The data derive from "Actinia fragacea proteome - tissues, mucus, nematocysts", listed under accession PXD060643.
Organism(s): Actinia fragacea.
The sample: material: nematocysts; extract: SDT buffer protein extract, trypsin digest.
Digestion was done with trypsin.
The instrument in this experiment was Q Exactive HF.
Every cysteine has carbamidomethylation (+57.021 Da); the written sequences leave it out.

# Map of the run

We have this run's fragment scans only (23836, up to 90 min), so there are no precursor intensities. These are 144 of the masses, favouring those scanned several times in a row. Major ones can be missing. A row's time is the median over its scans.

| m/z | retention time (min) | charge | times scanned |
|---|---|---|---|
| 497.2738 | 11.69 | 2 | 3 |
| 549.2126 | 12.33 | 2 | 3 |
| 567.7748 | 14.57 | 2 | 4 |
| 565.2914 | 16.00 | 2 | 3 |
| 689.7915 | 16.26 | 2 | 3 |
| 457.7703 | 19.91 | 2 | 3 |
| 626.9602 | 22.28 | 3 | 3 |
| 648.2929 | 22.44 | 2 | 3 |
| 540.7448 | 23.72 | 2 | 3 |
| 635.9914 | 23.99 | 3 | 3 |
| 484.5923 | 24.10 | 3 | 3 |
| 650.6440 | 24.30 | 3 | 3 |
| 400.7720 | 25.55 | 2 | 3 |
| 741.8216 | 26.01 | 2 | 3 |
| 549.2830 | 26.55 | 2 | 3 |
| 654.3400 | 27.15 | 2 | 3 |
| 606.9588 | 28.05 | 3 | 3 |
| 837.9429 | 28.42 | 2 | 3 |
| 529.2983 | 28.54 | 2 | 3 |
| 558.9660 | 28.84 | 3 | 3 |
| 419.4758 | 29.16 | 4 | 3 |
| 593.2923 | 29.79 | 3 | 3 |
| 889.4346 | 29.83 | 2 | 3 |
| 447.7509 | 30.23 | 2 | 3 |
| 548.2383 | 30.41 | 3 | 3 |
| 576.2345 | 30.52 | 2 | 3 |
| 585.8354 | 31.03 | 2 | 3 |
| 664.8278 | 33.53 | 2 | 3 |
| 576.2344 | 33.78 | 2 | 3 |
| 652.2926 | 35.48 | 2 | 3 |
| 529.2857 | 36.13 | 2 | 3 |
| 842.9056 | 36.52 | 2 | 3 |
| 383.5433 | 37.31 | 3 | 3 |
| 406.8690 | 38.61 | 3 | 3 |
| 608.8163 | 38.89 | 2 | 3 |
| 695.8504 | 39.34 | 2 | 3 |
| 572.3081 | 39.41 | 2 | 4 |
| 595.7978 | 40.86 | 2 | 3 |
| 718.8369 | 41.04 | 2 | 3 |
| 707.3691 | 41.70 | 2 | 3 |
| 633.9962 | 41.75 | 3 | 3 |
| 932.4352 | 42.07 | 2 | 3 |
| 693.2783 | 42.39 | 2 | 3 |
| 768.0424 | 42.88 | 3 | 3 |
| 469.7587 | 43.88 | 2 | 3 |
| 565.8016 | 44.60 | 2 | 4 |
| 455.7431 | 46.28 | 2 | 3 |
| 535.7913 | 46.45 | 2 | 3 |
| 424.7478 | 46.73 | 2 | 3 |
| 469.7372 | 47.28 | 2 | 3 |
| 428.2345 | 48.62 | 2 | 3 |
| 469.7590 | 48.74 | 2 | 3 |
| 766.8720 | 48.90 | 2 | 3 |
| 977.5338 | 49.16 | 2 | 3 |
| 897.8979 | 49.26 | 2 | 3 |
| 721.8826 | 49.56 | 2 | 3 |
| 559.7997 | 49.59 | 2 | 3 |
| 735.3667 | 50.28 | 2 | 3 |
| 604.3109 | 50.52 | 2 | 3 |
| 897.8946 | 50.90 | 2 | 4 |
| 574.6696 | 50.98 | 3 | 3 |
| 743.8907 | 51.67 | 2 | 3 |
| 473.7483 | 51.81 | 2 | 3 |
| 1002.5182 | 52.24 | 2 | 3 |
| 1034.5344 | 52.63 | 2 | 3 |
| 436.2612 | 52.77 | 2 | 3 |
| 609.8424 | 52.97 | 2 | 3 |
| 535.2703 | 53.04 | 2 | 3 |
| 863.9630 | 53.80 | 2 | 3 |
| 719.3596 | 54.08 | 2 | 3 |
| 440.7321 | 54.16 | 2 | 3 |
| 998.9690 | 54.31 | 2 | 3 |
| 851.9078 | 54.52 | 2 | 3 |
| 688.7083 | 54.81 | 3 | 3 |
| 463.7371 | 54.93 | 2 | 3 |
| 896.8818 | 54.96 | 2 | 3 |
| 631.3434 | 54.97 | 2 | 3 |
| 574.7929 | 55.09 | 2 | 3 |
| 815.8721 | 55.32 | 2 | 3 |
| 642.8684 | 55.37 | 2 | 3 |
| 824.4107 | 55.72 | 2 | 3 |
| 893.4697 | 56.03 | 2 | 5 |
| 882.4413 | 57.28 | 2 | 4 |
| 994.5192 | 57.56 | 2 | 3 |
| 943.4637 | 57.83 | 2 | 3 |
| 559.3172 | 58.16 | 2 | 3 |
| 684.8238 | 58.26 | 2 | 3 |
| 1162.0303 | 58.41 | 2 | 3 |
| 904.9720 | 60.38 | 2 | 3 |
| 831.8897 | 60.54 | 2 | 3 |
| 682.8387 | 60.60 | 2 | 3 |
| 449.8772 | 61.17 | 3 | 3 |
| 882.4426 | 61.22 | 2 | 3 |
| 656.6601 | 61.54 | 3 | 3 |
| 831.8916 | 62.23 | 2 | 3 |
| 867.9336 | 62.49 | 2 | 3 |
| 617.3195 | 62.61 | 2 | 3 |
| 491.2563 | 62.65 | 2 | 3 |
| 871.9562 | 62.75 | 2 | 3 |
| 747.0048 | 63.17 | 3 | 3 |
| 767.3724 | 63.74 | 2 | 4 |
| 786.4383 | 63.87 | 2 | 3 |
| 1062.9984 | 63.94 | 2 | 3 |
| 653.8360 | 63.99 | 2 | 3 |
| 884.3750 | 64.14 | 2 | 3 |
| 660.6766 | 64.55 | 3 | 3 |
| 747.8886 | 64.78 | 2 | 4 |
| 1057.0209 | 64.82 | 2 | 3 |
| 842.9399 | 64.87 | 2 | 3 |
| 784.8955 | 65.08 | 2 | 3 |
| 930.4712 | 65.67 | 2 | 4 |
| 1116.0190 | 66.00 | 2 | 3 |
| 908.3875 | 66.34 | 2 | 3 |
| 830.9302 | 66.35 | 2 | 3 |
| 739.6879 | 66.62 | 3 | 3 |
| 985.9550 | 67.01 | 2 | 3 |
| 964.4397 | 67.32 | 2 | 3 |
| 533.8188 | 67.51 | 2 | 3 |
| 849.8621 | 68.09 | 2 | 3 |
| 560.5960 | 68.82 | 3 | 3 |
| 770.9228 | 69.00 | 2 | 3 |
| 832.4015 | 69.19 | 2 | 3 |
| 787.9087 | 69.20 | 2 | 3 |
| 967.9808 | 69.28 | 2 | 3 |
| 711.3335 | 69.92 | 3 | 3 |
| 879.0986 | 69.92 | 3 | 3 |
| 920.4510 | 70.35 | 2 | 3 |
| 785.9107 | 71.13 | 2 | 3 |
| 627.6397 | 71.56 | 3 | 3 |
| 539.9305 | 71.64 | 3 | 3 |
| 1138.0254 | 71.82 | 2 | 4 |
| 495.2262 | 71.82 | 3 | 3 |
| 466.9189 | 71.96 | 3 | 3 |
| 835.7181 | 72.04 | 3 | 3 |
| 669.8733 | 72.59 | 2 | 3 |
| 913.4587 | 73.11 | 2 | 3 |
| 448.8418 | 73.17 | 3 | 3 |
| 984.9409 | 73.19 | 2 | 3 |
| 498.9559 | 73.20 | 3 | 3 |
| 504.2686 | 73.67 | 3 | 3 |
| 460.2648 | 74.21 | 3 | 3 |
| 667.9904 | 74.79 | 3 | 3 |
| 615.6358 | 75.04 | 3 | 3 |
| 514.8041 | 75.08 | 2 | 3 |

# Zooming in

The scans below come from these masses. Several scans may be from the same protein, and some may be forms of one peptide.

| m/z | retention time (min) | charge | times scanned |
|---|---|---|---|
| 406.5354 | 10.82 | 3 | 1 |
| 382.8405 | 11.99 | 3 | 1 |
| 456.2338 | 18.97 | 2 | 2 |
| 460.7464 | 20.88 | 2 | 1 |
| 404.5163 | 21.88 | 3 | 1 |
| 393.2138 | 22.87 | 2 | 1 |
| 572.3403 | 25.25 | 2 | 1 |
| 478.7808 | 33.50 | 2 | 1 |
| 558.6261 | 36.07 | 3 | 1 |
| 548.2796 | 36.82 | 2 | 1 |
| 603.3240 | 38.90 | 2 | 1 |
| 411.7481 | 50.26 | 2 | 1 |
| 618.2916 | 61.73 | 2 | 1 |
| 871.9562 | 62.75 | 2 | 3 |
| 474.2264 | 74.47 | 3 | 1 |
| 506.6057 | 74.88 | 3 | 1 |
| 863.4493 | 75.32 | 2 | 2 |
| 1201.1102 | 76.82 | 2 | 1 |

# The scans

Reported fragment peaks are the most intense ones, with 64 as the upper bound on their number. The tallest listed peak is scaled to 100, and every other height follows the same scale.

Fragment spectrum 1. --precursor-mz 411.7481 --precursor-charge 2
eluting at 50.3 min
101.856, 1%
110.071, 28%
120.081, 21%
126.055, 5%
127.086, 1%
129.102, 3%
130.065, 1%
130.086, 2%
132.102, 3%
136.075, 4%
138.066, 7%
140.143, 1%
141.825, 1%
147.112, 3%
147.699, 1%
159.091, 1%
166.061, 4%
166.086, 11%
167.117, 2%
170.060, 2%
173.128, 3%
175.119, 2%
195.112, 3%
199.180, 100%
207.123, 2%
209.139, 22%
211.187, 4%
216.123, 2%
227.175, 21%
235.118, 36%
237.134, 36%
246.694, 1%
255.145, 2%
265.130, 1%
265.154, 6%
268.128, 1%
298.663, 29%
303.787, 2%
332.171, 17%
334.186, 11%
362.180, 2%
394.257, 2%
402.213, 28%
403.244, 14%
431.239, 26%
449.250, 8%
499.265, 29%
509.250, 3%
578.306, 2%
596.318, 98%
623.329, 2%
Rank 1: ILPPHVF
ID confidence: 99%
Annotated peaks: 110.071 is H immonium, 120.081 is F immonium, 166.086 is y1+, 167.117 is internal PP-CO, 195.112 is internal PP, 199.180 is a2+, 207.123 is internal PH-CO, 209.139 is internal HV-CO, 227.175 is b2+, 235.118 is internal PH, 237.134 is internal HV, 265.154 is y2+, 298.663 is y5++, 332.171 is internal PPH, 334.186 is internal PHV, 402.213 is y3+, 431.239 is internal PPHV, 499.265 is y4+, 596.318 is y5+

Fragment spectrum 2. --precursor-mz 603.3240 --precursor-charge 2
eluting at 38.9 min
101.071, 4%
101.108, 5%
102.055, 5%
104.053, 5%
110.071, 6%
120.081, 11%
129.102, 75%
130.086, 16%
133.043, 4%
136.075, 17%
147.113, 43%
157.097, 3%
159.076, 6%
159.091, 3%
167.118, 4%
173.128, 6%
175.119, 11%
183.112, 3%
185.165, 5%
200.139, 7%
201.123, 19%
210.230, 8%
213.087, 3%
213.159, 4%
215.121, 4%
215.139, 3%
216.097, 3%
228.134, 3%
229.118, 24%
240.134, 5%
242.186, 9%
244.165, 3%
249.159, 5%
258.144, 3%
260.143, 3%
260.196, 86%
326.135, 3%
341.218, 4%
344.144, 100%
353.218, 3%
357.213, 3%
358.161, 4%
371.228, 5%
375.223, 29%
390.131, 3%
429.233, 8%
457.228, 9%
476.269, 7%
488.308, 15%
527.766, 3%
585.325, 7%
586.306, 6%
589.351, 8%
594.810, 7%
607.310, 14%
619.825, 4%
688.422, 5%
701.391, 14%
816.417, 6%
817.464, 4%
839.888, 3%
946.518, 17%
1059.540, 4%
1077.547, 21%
Rank 1: KMEEVLSELK
ID confidence: 99%
Annotated peaks: 101.108 is a1+, 102.055 is E immonium, 104.053 is M immonium, 129.102 is y1-H2O+, 130.086 is y1-NH3+, 147.113 is y1+, 242.186 is y2-H2O+, 260.143 is b2+, 260.196 is y2+, 358.161 is internal EEV, 371.228 is y3-H2O+, 390.131 is internal MEE, 429.233 is internal EVLS, 476.269 is y4+, 589.351 is y5+, 594.810 is prec-NH3++, 688.422 is y6+, 817.464 is y7+, 1059.540 is b9+, 1077.547 is y9+

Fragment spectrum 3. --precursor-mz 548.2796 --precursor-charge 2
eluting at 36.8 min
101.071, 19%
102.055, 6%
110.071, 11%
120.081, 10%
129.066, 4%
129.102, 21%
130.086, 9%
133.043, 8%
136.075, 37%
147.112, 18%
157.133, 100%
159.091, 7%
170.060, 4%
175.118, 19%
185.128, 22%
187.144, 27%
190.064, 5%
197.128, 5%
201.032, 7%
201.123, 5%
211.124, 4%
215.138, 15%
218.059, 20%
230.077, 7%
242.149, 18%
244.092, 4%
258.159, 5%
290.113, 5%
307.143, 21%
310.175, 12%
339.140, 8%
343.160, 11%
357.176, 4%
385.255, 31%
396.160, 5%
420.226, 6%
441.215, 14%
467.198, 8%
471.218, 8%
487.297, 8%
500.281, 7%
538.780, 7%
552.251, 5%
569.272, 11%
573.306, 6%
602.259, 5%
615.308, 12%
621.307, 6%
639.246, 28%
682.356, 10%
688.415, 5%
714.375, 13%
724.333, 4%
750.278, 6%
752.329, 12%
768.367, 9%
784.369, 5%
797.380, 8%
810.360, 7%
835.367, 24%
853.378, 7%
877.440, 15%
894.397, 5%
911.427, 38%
Rank 1: AINDIQMYK
ID confidence: 99%
Annotated peaks: 101.071 is Q immonium, 129.102 is y1-H2O+, 130.086 is y1-NH3+, 136.075 is Y immonium, 147.112 is y1+, 157.133 is a2+, 185.128 is b2+, 310.175 is y2+, 343.160 is internal IND, 357.176 is internal DIQ, 441.215 is y3+, 471.218 is internal NDIQ, 552.251 is y4-NH3+, 569.272 is y4+, 682.356 is y5+, 768.367 is b7-H2O+, 797.380 is y6+, 894.397 is y7-NH3+, 911.427 is y7+

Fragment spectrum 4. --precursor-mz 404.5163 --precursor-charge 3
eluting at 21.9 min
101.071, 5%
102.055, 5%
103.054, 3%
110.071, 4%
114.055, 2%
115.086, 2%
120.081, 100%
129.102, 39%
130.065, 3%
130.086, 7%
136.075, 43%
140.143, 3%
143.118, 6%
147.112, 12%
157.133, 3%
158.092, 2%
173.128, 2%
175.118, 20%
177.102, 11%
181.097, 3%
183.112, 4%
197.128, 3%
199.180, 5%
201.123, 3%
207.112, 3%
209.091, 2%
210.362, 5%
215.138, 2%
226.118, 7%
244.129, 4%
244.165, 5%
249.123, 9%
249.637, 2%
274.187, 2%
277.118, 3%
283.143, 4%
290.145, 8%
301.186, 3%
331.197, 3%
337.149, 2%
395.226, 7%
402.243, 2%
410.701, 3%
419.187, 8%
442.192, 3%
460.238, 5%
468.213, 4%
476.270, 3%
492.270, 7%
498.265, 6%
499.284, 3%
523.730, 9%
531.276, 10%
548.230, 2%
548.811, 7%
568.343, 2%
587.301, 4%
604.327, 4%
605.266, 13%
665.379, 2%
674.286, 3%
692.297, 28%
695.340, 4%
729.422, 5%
Rank 1: FEDKSWEDR
ID confidence: 99%
Annotated peaks: 102.055 is E immonium, 120.081 is F immonium, 158.092 is y1-NH3+, 175.118 is y1+, 244.129 is internal DK, 249.123 is a2+, 277.118 is b2+, 290.145 is y2+, 410.701 is y6++, 419.187 is y3+, 468.213 is y7++, 523.730 is y8-H2O++, 605.266 is y4+, 674.286 is y5-H2O+, 692.297 is y5+

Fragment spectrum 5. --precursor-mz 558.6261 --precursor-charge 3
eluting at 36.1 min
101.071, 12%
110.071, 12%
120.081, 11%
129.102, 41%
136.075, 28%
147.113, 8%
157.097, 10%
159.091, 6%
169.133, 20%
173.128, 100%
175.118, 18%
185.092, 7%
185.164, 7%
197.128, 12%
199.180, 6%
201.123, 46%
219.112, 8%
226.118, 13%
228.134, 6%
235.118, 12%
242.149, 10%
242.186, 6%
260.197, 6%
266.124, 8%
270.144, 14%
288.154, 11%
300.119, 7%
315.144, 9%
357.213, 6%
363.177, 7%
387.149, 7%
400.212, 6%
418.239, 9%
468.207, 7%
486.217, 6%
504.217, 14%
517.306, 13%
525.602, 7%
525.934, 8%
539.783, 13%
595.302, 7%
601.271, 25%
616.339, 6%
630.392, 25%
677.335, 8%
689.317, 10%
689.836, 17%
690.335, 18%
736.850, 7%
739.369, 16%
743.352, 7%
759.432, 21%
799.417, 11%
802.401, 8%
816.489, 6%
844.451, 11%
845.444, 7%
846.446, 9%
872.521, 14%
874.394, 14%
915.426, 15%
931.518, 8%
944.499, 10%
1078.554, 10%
Rank 1: VPVGDQPHDIEAQIR
ID confidence: 90%
Annotated peaks: 101.071 is Q immonium, 110.071 is H immonium, 169.133 is a2+, 175.118 is y1+, 197.128 is b2+, 525.602 is y14+++, 525.934 is y14+++ iso1, 539.783 is y9++, 595.302 is y10-NH3++, 616.339 is y5+, 689.836 is y12++, 690.335 is y12++ iso1, 739.369 is y13++, 844.451 is y7+, 1078.554 is y9+

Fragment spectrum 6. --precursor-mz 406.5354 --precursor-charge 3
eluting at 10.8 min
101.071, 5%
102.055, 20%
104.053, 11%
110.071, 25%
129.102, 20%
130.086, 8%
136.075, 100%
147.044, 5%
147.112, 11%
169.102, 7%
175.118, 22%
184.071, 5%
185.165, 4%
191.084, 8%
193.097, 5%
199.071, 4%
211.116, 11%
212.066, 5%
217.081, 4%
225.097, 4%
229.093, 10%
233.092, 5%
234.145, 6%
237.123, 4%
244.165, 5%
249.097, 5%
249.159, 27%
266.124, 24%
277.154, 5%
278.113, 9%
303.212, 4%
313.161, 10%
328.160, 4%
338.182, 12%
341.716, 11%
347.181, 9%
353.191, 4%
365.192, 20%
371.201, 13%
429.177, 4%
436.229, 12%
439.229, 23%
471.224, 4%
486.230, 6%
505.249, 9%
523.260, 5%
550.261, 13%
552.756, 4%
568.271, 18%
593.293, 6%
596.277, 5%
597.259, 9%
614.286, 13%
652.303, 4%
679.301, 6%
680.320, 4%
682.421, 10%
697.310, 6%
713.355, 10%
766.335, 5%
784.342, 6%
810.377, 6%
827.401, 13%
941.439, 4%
Rank 1: LYNNVQDHSK
ID confidence: 99%
Annotated peaks: 101.071 is Q immonium, 110.071 is H immonium, 129.102 is y1-H2O+, 130.086 is y1-NH3+, 136.075 is Y immonium, 147.112 is y1+, 225.097 is internal HS, 229.093 is internal NN, 234.145 is y2+, 249.159 is a2+, 277.154 is b2+, 278.113 is internal YN, 328.160 is internal NNV, 353.191 is y3-H2O+, 371.201 is y3+, 471.224 is y8++, 486.230 is y4+, 552.756 is y9++, 596.277 is y5-H2O+, 597.259 is y5-NH3+, 614.286 is y5+, 713.355 is y6+, 810.377 is y7-NH3+, 827.401 is y7+, 941.439 is y8+
Probably co-isolated: HQVASEETYR (3+), giving 175.118 is y1+, 266.124 is b2+, 338.182 is y2+, 365.192 is b3+, 436.229 is b4+, 439.229 is y3+, 523.260 is b5+, 568.271 is y4+, 652.303 is b6+, 697.310 is y5+, 784.342 is y6+

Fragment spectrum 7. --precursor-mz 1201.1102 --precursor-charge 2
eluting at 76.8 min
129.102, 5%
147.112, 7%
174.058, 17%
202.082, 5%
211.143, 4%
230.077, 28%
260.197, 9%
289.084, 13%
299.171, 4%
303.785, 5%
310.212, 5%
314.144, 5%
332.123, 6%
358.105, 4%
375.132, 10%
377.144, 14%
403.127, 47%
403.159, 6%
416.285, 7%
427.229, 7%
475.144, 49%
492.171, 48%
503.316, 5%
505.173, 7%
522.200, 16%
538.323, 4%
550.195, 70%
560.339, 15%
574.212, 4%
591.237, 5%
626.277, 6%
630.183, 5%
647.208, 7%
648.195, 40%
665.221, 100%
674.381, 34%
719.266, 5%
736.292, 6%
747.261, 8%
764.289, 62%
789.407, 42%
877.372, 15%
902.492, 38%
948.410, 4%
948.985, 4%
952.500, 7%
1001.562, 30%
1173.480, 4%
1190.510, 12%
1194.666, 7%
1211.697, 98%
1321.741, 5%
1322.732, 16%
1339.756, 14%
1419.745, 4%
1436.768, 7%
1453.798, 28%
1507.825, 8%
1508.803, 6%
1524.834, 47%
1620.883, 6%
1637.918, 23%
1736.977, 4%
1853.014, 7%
Rank 1: [+42.0106]-MDNFDVIANQPIVIDNGSGVIK
ID confidence: 99%
Annotated peaks: 129.102 is y1-H2O+, 147.112 is y1+, 174.058 is b1+, 202.082 is internal GSG, 211.143 is internal PI, 230.077 is internal DN, 260.197 is y2+, 289.084 is b2+, 299.171 is internal IAN, 310.212 is internal PIV, 314.144 is internal ANQ, 375.132 is a3+, 377.144 is internal DNF, 403.127 is b3+, 416.285 is y4+, 427.229 is internal IANQ, 492.171 is internal DNFD, 503.316 is y5+, 522.200 is a4+, 538.323 is internal PIVID, 550.195 is b4+, 560.339 is y6+, 647.208 is b5-H2O+, 648.195 is b5-NH3+, 665.221 is b5+, 674.381 is y7+, 736.292 is a6+, 747.261 is b6-NH3+, 764.289 is b6+, 789.407 is y8+, 877.372 is b7+, 902.492 is y9+, 948.410 is b8+, 1001.562 is y10+, 1173.480 is b10-NH3+, 1190.510 is b10+, 1194.666 is y12-NH3+, 1211.697 is y12+, 1321.741 is y13-H2O+, 1322.732 is y13-NH3+, 1339.756 is y13+, 1436.768 is y14-NH3+, 1453.798 is y14+, 1524.834 is y15+, 1620.883 is y16-NH3+, 1637.918 is y16+, 1736.977 is y17+

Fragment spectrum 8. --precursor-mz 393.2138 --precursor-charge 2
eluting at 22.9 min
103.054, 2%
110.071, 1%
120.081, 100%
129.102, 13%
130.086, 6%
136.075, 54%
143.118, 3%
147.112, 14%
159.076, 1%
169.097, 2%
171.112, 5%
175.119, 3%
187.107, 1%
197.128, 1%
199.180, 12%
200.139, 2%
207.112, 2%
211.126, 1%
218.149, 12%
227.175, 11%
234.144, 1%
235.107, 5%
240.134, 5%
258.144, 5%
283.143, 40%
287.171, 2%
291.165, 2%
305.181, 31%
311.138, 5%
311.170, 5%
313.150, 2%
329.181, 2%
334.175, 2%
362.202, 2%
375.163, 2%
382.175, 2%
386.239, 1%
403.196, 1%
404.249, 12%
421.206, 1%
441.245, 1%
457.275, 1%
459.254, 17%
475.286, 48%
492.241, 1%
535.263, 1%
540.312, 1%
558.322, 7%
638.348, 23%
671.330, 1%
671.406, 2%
Rank 1: FYAVSAK
ID confidence: 99%
Annotated peaks: 120.081 is F immonium, 129.102 is y1-H2O+, 130.086 is y1-NH3+, 136.075 is Y immonium, 143.118 is internal AV-CO, 147.112 is y1+, 159.076 is internal SA, 169.097 is internal VS-H2O, 171.112 is internal AV, 187.107 is internal VS, 200.139 is y2-H2O+, 207.112 is internal YA-CO, 218.149 is y2+, 235.107 is internal YA, 240.134 is internal AVS-H2O, 258.144 is internal AVS, 283.143 is a2+, 287.171 is y3-H2O+, 305.181 is y3+, 311.138 is b2+, 329.181 is internal AVSA, 334.175 is internal YAV, 382.175 is b3+, 386.239 is y4-H2O+, 404.249 is y4+, 421.206 is internal YAVS, 457.275 is y5-H2O+, 475.286 is y5+, 638.348 is y6+

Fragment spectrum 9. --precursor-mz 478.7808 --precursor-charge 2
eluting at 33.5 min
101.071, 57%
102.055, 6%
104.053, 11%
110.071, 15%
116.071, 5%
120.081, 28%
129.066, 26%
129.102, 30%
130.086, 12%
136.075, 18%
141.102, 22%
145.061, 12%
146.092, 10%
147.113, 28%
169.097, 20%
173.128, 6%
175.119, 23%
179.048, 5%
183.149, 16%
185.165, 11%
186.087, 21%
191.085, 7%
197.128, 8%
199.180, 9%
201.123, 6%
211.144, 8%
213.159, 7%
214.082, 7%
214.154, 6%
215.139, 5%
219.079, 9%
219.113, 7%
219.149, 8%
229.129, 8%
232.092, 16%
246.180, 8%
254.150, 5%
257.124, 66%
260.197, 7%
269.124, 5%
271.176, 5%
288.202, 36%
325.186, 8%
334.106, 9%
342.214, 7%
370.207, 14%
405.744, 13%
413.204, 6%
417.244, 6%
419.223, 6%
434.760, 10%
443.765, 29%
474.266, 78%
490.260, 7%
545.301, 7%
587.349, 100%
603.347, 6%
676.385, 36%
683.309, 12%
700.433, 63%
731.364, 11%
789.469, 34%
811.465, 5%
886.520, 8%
Rank 1: AGQIIGEIR
ID confidence: 99%
Annotated peaks: 101.071 is a2+, 102.055 is E immonium, 129.066 is b2+, 175.119 is y1+, 186.087 is internal GQ, 229.129 is a3+, 257.124 is b3+, 271.176 is y2-NH3+, 288.202 is y2+, 342.214 is a4+, 370.207 is b4+, 405.744 is y7-H2O++, 417.244 is y3+, 474.266 is y4+, 587.349 is y5+, 700.433 is y6+, 811.465 is y7-NH3+

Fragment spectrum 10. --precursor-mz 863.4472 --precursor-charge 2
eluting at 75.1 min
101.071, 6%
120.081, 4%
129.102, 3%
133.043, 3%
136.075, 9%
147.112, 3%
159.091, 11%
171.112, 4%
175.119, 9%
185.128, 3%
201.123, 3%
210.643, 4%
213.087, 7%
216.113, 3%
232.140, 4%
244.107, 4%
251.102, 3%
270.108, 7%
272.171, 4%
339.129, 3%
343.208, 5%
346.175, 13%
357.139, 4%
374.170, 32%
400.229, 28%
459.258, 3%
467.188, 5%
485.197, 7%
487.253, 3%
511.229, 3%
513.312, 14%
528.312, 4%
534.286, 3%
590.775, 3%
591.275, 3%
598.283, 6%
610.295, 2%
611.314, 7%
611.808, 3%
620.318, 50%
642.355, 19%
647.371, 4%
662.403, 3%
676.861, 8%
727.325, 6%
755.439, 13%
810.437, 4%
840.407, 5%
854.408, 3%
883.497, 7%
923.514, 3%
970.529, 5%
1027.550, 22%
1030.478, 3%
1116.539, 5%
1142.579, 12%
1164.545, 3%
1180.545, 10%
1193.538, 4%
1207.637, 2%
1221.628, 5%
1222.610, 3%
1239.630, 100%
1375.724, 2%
Rank 1: [-17.0265]-QYVLPDGSQIEIGPAR
ID confidence: 99%
Annotated peaks: 101.071 is Q immonium, 136.075 is Y immonium, 171.112 is internal IG, 175.119 is y1+, 213.087 is internal PD, 270.108 is internal PDG, 343.208 is y3+, 346.175 is a3+, 357.139 is internal PDGS, 374.170 is b3+, 400.229 is y4+, 459.258 is a4+, 485.197 is internal PDGSQ, 487.253 is b4+, 513.312 is y5+, 598.283 is internal PDGSQI, 611.314 is y12-H2O++, 611.808 is y12-NH3++, 620.318 is y12++, 642.355 is y6+, 676.861 is y13++, 755.439 is y7+, 883.497 is y8+, 970.529 is y9+, 1027.550 is y10+, 1142.579 is y11+, 1221.628 is y12-H2O+, 1222.610 is y12-NH3+, 1239.630 is y12+

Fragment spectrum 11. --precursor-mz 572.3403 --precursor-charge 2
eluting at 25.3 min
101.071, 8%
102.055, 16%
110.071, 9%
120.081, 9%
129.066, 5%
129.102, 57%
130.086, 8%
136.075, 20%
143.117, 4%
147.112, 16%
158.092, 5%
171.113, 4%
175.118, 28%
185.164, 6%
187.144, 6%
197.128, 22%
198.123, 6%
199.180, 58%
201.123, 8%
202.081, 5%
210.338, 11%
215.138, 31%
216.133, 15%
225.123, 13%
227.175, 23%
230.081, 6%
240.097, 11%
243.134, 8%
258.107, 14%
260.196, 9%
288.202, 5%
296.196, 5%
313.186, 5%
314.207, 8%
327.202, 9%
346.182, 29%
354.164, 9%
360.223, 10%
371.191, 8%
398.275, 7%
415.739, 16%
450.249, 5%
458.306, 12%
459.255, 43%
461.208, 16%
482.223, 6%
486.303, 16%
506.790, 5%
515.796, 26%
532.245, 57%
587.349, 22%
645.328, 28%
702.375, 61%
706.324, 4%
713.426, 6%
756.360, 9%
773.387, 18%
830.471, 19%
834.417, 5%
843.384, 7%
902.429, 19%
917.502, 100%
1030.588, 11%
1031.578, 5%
Rank 1: ILSKDEAVLR
ID confidence: 99%
Annotated peaks: 102.055 is E immonium, 143.117 is internal AV-CO, 158.092 is y1-NH3+, 171.113 is internal AV, 175.118 is y1+, 198.123 is internal SK-H2O, 199.180 is a2+, 201.123 is internal LS, 216.133 is internal SK, 227.175 is b2+, 288.202 is y2+, 296.196 is b3-H2O+, 314.207 is b3+, 415.739 is y7++, 450.249 is y8-H2O++, 458.306 is y4+, 459.255 is y8++, 506.790 is y9-H2O++, 515.796 is y9++, 587.349 is y5+, 702.375 is y6+, 830.471 is y7+, 917.502 is y8+, 1030.588 is y9+

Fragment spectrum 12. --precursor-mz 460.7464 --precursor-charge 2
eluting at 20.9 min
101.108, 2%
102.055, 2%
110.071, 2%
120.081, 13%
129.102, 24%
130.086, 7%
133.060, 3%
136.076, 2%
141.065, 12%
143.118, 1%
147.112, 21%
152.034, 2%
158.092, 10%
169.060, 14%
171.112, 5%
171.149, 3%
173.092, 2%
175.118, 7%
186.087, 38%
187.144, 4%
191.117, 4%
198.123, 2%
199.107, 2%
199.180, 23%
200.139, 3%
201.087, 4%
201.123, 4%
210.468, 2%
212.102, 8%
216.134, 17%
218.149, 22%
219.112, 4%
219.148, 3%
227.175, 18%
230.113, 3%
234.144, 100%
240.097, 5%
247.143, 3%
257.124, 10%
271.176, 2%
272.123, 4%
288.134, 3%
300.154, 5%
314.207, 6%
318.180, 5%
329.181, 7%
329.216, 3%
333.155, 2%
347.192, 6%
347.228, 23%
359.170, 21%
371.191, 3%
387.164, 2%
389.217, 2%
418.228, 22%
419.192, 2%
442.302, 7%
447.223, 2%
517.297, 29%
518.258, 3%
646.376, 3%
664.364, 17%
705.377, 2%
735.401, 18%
Rank 1: ANAFVAEAK
ID confidence: 99%
Annotated peaks: 101.108 is K immonium, 102.055 is E immonium, 120.081 is F immonium, 129.102 is y1-H2O+, 130.086 is y1-NH3+, 143.118 is internal VA-CO, 147.112 is y1+, 158.092 is a2+, 169.060 is b2-NH3+, 171.112 is internal VA, 173.092 is internal AE-CO, 186.087 is b2+, 191.117 is internal AF-CO, 200.139 is y2-H2O+, 201.087 is internal AE, 201.123 is y2-NH3+, 218.149 is y2+, 219.112 is internal AF, 219.148 is internal FV-CO, 240.097 is b3-NH3+, 247.143 is internal FV, 257.124 is b3+, 272.123 is internal AEA, 300.154 is internal VAE, 318.180 is internal AFV, 329.181 is y3-H2O+, 333.155 is internal NAF, 347.192 is y3+, 371.191 is internal VAEA, 387.164 is b4-NH3+, 389.217 is internal AFVA, 418.228 is y4+, 447.223 is internal FVAE, 517.297 is y5+, 664.364 is y6+, 735.401 is y7+

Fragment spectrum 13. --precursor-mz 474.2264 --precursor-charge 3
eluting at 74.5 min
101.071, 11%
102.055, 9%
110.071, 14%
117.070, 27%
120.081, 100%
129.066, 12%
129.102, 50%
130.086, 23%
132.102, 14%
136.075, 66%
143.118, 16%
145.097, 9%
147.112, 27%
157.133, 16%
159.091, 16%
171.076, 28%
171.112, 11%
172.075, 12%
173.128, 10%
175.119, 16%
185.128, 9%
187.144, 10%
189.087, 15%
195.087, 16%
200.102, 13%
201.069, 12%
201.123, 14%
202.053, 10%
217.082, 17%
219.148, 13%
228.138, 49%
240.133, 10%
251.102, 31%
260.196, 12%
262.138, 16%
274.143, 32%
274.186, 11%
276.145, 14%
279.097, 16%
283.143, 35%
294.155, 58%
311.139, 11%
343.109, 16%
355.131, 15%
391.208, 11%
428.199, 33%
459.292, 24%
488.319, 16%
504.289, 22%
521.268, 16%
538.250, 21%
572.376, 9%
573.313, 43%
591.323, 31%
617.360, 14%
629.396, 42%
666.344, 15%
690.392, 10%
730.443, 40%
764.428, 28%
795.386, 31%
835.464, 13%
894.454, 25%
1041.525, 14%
Rank 1: TDYFVEKFEDK
ID confidence: 99%
Annotated peaks: 102.055 is E immonium, 120.081 is F immonium, 129.102 is y1-H2O+, 130.086 is y1-NH3+, 136.075 is Y immonium, 147.112 is y1+, 189.087 is a2+, 217.082 is b2+, 262.138 is y2+, 521.268 is y8++, 538.250 is y4+, 666.344 is y5+, 795.386 is y6+, 894.454 is y7+, 1041.525 is y8+

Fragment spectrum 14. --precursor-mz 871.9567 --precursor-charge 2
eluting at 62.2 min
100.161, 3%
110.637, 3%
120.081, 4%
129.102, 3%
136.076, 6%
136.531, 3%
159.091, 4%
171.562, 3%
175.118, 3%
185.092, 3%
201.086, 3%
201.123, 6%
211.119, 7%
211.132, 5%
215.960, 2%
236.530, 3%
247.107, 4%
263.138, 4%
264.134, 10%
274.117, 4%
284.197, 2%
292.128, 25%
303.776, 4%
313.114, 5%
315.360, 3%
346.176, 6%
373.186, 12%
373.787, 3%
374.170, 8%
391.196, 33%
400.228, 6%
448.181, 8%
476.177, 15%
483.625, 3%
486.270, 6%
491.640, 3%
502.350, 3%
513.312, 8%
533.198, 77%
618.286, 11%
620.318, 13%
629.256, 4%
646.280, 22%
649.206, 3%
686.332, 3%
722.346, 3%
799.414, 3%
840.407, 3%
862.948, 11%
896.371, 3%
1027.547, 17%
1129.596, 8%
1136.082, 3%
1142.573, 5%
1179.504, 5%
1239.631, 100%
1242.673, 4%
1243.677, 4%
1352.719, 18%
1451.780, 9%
Relative to scan 10, the neutral mass is about 17.02 Da heavier. Recurring here: scan 10's y1+, y4+, y5+, y10+, y11+, y12+ and y12++. Moved by the same mass: that scan's b3+ to 391.196.
Rank 1: QYVLPDGSQIEIGPAR
ID confidence: 99%
Annotated peaks: 136.076 is Y immonium, 175.118 is y1+, 263.138 is internal YV, 264.134 is a2+, 274.117 is b2-H2O+, 292.128 is b2+, 373.186 is b3-H2O+, 374.170 is b3-NH3+, 391.196 is b3+, 400.228 is y4+, 486.270 is b4-H2O+, 513.312 is y5+, 620.318 is y12++, 799.414 is y15-NH3++, 862.948 is prec-H2O++, 1027.547 is y10+, 1142.573 is y11+, 1239.631 is y12+, 1352.719 is y13+, 1451.780 is y14+

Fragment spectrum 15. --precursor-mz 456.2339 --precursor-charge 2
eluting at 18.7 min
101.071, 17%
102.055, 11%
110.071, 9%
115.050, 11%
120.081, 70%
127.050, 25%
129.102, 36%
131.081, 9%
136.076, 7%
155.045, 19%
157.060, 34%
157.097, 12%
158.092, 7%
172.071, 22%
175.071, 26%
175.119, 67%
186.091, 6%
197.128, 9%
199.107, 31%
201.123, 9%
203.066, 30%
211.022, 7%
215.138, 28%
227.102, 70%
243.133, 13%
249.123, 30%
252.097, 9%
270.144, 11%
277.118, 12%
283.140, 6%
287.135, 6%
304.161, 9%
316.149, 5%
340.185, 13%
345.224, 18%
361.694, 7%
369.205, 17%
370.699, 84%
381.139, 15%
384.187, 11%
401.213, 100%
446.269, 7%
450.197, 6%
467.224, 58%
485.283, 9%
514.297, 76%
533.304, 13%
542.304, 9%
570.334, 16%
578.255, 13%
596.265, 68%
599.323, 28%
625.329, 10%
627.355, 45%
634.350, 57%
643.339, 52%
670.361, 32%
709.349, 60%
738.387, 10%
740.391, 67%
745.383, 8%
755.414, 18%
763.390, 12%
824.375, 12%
Rank 1: FETSTAVR with an M+1 precursor
ID confidence: 99%
Annotated peaks: 102.055 is E immonium, 120.081 is F immonium, 158.092 is y1-NH3+, 175.119 is y1+, 249.123 is a2+, 277.118 is b2+, 345.224 is y3+, 446.269 is y4+, 533.304 is y5+, 634.350 is y6+, 745.383 is y7-H2O+, 763.390 is y7+

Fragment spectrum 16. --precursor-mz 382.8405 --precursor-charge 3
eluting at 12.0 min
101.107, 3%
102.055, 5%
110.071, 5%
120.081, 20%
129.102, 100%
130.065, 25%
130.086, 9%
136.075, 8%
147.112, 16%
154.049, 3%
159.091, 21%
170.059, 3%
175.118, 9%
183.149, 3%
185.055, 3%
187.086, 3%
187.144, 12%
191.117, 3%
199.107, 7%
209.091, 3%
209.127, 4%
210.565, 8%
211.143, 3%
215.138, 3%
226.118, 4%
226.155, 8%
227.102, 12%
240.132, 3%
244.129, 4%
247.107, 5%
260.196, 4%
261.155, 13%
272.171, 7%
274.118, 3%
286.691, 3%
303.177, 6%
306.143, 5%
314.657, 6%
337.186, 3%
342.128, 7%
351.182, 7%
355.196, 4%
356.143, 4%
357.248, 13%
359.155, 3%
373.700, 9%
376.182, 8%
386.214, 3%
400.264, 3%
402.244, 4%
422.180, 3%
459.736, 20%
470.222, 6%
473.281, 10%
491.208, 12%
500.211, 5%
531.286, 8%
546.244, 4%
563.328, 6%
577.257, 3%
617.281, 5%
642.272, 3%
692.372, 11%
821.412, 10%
Rank 1: KPEDWDDNK
ID confidence: 99%
Annotated peaks: 101.107 is a1+, 102.055 is E immonium, 129.102 is y1-H2O+, 130.086 is y1-NH3+, 147.112 is y1+, 159.091 is W immonium, 209.127 is b2-NH3+, 226.155 is b2+, 227.102 is b4-NH3++, 244.129 is y2-NH3+, 261.155 is y2+, 337.186 is b3-H2O+, 342.128 is internal PED, 355.196 is b3+, 359.155 is y3-NH3+, 376.182 is y3+, 470.222 is b4+, 491.208 is y4+

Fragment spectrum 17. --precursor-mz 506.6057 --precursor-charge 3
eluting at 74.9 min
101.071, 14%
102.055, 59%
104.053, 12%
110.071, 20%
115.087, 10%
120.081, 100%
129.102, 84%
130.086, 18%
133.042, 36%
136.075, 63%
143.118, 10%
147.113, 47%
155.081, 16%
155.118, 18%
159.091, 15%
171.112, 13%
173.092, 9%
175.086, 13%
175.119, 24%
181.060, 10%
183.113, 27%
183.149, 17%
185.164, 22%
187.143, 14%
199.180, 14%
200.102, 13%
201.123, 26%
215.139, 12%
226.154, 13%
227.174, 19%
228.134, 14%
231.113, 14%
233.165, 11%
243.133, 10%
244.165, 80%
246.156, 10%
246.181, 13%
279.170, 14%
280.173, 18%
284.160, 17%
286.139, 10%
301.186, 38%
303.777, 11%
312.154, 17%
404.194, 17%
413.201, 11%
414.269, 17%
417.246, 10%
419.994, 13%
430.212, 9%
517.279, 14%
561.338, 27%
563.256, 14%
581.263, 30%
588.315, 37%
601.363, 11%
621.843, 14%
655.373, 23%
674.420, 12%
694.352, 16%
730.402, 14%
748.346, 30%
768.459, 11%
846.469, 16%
Rank 1: VMAGALEGDIFIGPK
ID confidence: 99%
Annotated peaks: 102.055 is E immonium, 104.053 is M immonium, 120.081 is F immonium, 129.102 is y1-H2O+, 130.086 is y1-NH3+, 147.113 is y1+, 200.102 is internal AGA, 226.154 is y2-H2O+, 231.113 is b2+, 244.165 is y2+, 284.160 is y3-NH3+, 286.139 is internal GDI, 301.186 is y3+, 414.269 is y4+, 430.212 is b5+, 561.338 is y5+, 674.420 is y6+, 846.469 is y8+

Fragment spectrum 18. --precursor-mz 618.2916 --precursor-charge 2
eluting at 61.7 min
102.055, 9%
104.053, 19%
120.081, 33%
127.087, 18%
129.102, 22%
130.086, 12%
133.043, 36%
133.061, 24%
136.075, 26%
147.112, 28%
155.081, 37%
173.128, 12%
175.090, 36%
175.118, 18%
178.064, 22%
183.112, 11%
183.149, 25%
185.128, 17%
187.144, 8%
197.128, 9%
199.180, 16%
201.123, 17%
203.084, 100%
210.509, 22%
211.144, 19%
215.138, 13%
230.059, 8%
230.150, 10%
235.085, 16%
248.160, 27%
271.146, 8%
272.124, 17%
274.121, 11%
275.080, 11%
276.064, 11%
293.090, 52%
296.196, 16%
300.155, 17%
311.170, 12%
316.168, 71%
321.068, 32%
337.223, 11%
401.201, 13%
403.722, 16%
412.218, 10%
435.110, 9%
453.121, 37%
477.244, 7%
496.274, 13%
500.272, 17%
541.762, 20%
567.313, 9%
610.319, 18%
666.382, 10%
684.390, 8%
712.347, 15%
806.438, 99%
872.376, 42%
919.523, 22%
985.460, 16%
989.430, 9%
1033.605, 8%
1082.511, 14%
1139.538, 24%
Rank 1: none found

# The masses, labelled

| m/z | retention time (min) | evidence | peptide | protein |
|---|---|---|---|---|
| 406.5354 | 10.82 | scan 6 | LYNNVQDHSK | Eukaryotic translation initiation factor 3 subunit I (A0A6P8I4L7) |
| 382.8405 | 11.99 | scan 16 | KPEDWDDNK | Calreticulin (A0A6P8J0L6) |
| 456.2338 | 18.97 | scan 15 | FETSTAVR with an M+1 precursor | Eukaryotic translation initiation factor 3 subunit I (A0A6P8I4L7) |
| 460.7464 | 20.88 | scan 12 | ANAFVAEAK | Malate dehydrogenase (A0A6P8H4G2) |
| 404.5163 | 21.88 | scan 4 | FEDKSWEDR | Calreticulin (A0A6P8J0L6) |
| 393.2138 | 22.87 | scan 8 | FYAVSAK | Calreticulin (A0A6P8J0L6) |
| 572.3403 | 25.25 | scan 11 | ILSKDEAVLR | Fumarylacetoacetase (A0A6P8HUT2) |
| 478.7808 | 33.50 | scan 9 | AGQIIGEIR | dynamin GTPase (A0A6P8J084) |
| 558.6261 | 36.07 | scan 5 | VPVGDQPHDIEAQIR | dynamin GTPase (A0A6P8J084) |
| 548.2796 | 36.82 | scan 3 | AINDIQMYK | Eukaryotic translation initiation factor 3 subunit I (A0A6P8I4L7) |
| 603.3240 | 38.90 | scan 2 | KMEEVLSELK | Malate dehydrogenase (A0A6P8H4G2) |
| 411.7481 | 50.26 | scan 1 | ILPPHVF | Fumarylacetoacetase (A0A6P8HUT2) |
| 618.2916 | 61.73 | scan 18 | unassigned | - |
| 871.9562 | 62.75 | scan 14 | QYVLPDGSQIEIGPAR | Alpha-centractin (A0A6P8IJV0) |
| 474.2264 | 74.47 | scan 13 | TDYFVEKFEDK | Calreticulin (A0A6P8J0L6) |
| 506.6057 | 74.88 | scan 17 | VMAGALEGDIFIGPK | Alpha-centractin (A0A6P8IJV0) |
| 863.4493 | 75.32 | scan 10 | [-17.0265]-QYVLPDGSQIEIGPAR | Alpha-centractin (A0A6P8IJV0) |
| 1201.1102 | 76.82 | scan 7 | [+42.0106]-MDNFDVIANQPIVIDNGSGVIK | Alpha-centractin (A0A6P8IJV0) |

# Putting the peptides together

- Scans 1 and 11: 2 peptides of Fumarylacetoacetase (LOC116295459, A0A6P8HUT2, Actinia tenebrosa). These scans cover residues 88-97 and 412-418 of its 418 residues.
- Scans 2 and 12: 2 peptides of Malate dehydrogenase (LOC116287870, A0A6P8H4G2, Actinia tenebrosa). These scans cover residues 182-190 and 320-329 of its 341 residues.
- Scans 3, 6 and 15: 3 peptides of Eukaryotic translation initiation factor 3 subunit I (LOC116295922, A0A6P8I4L7, Actinia tenebrosa). These scans cover residues 90-97 and 177-195 of its 322 residues.
- Scans 4, 8, 13 and 16: 4 peptides of Calreticulin (LOC116307343, A0A6P8J0L6, Actinia tenebrosa). These scans cover residues 18-33, 72-78 and 214-222 of its 439 residues.
- Scans 5 and 9: 2 peptides of dynamin GTPase (LOC116306865, A0A6P8J084, Actinia tenebrosa). These scans cover residues 182-196 and 730-738 of its 743 residues.
- Scans 7, 10, 14 and 17: 3 peptides of Alpha-centractin (LOC116301964, A0A6P8IJV0, Actinia tenebrosa). These scans cover residues 1-22, 47-61 and 240-255 of its 376 residues.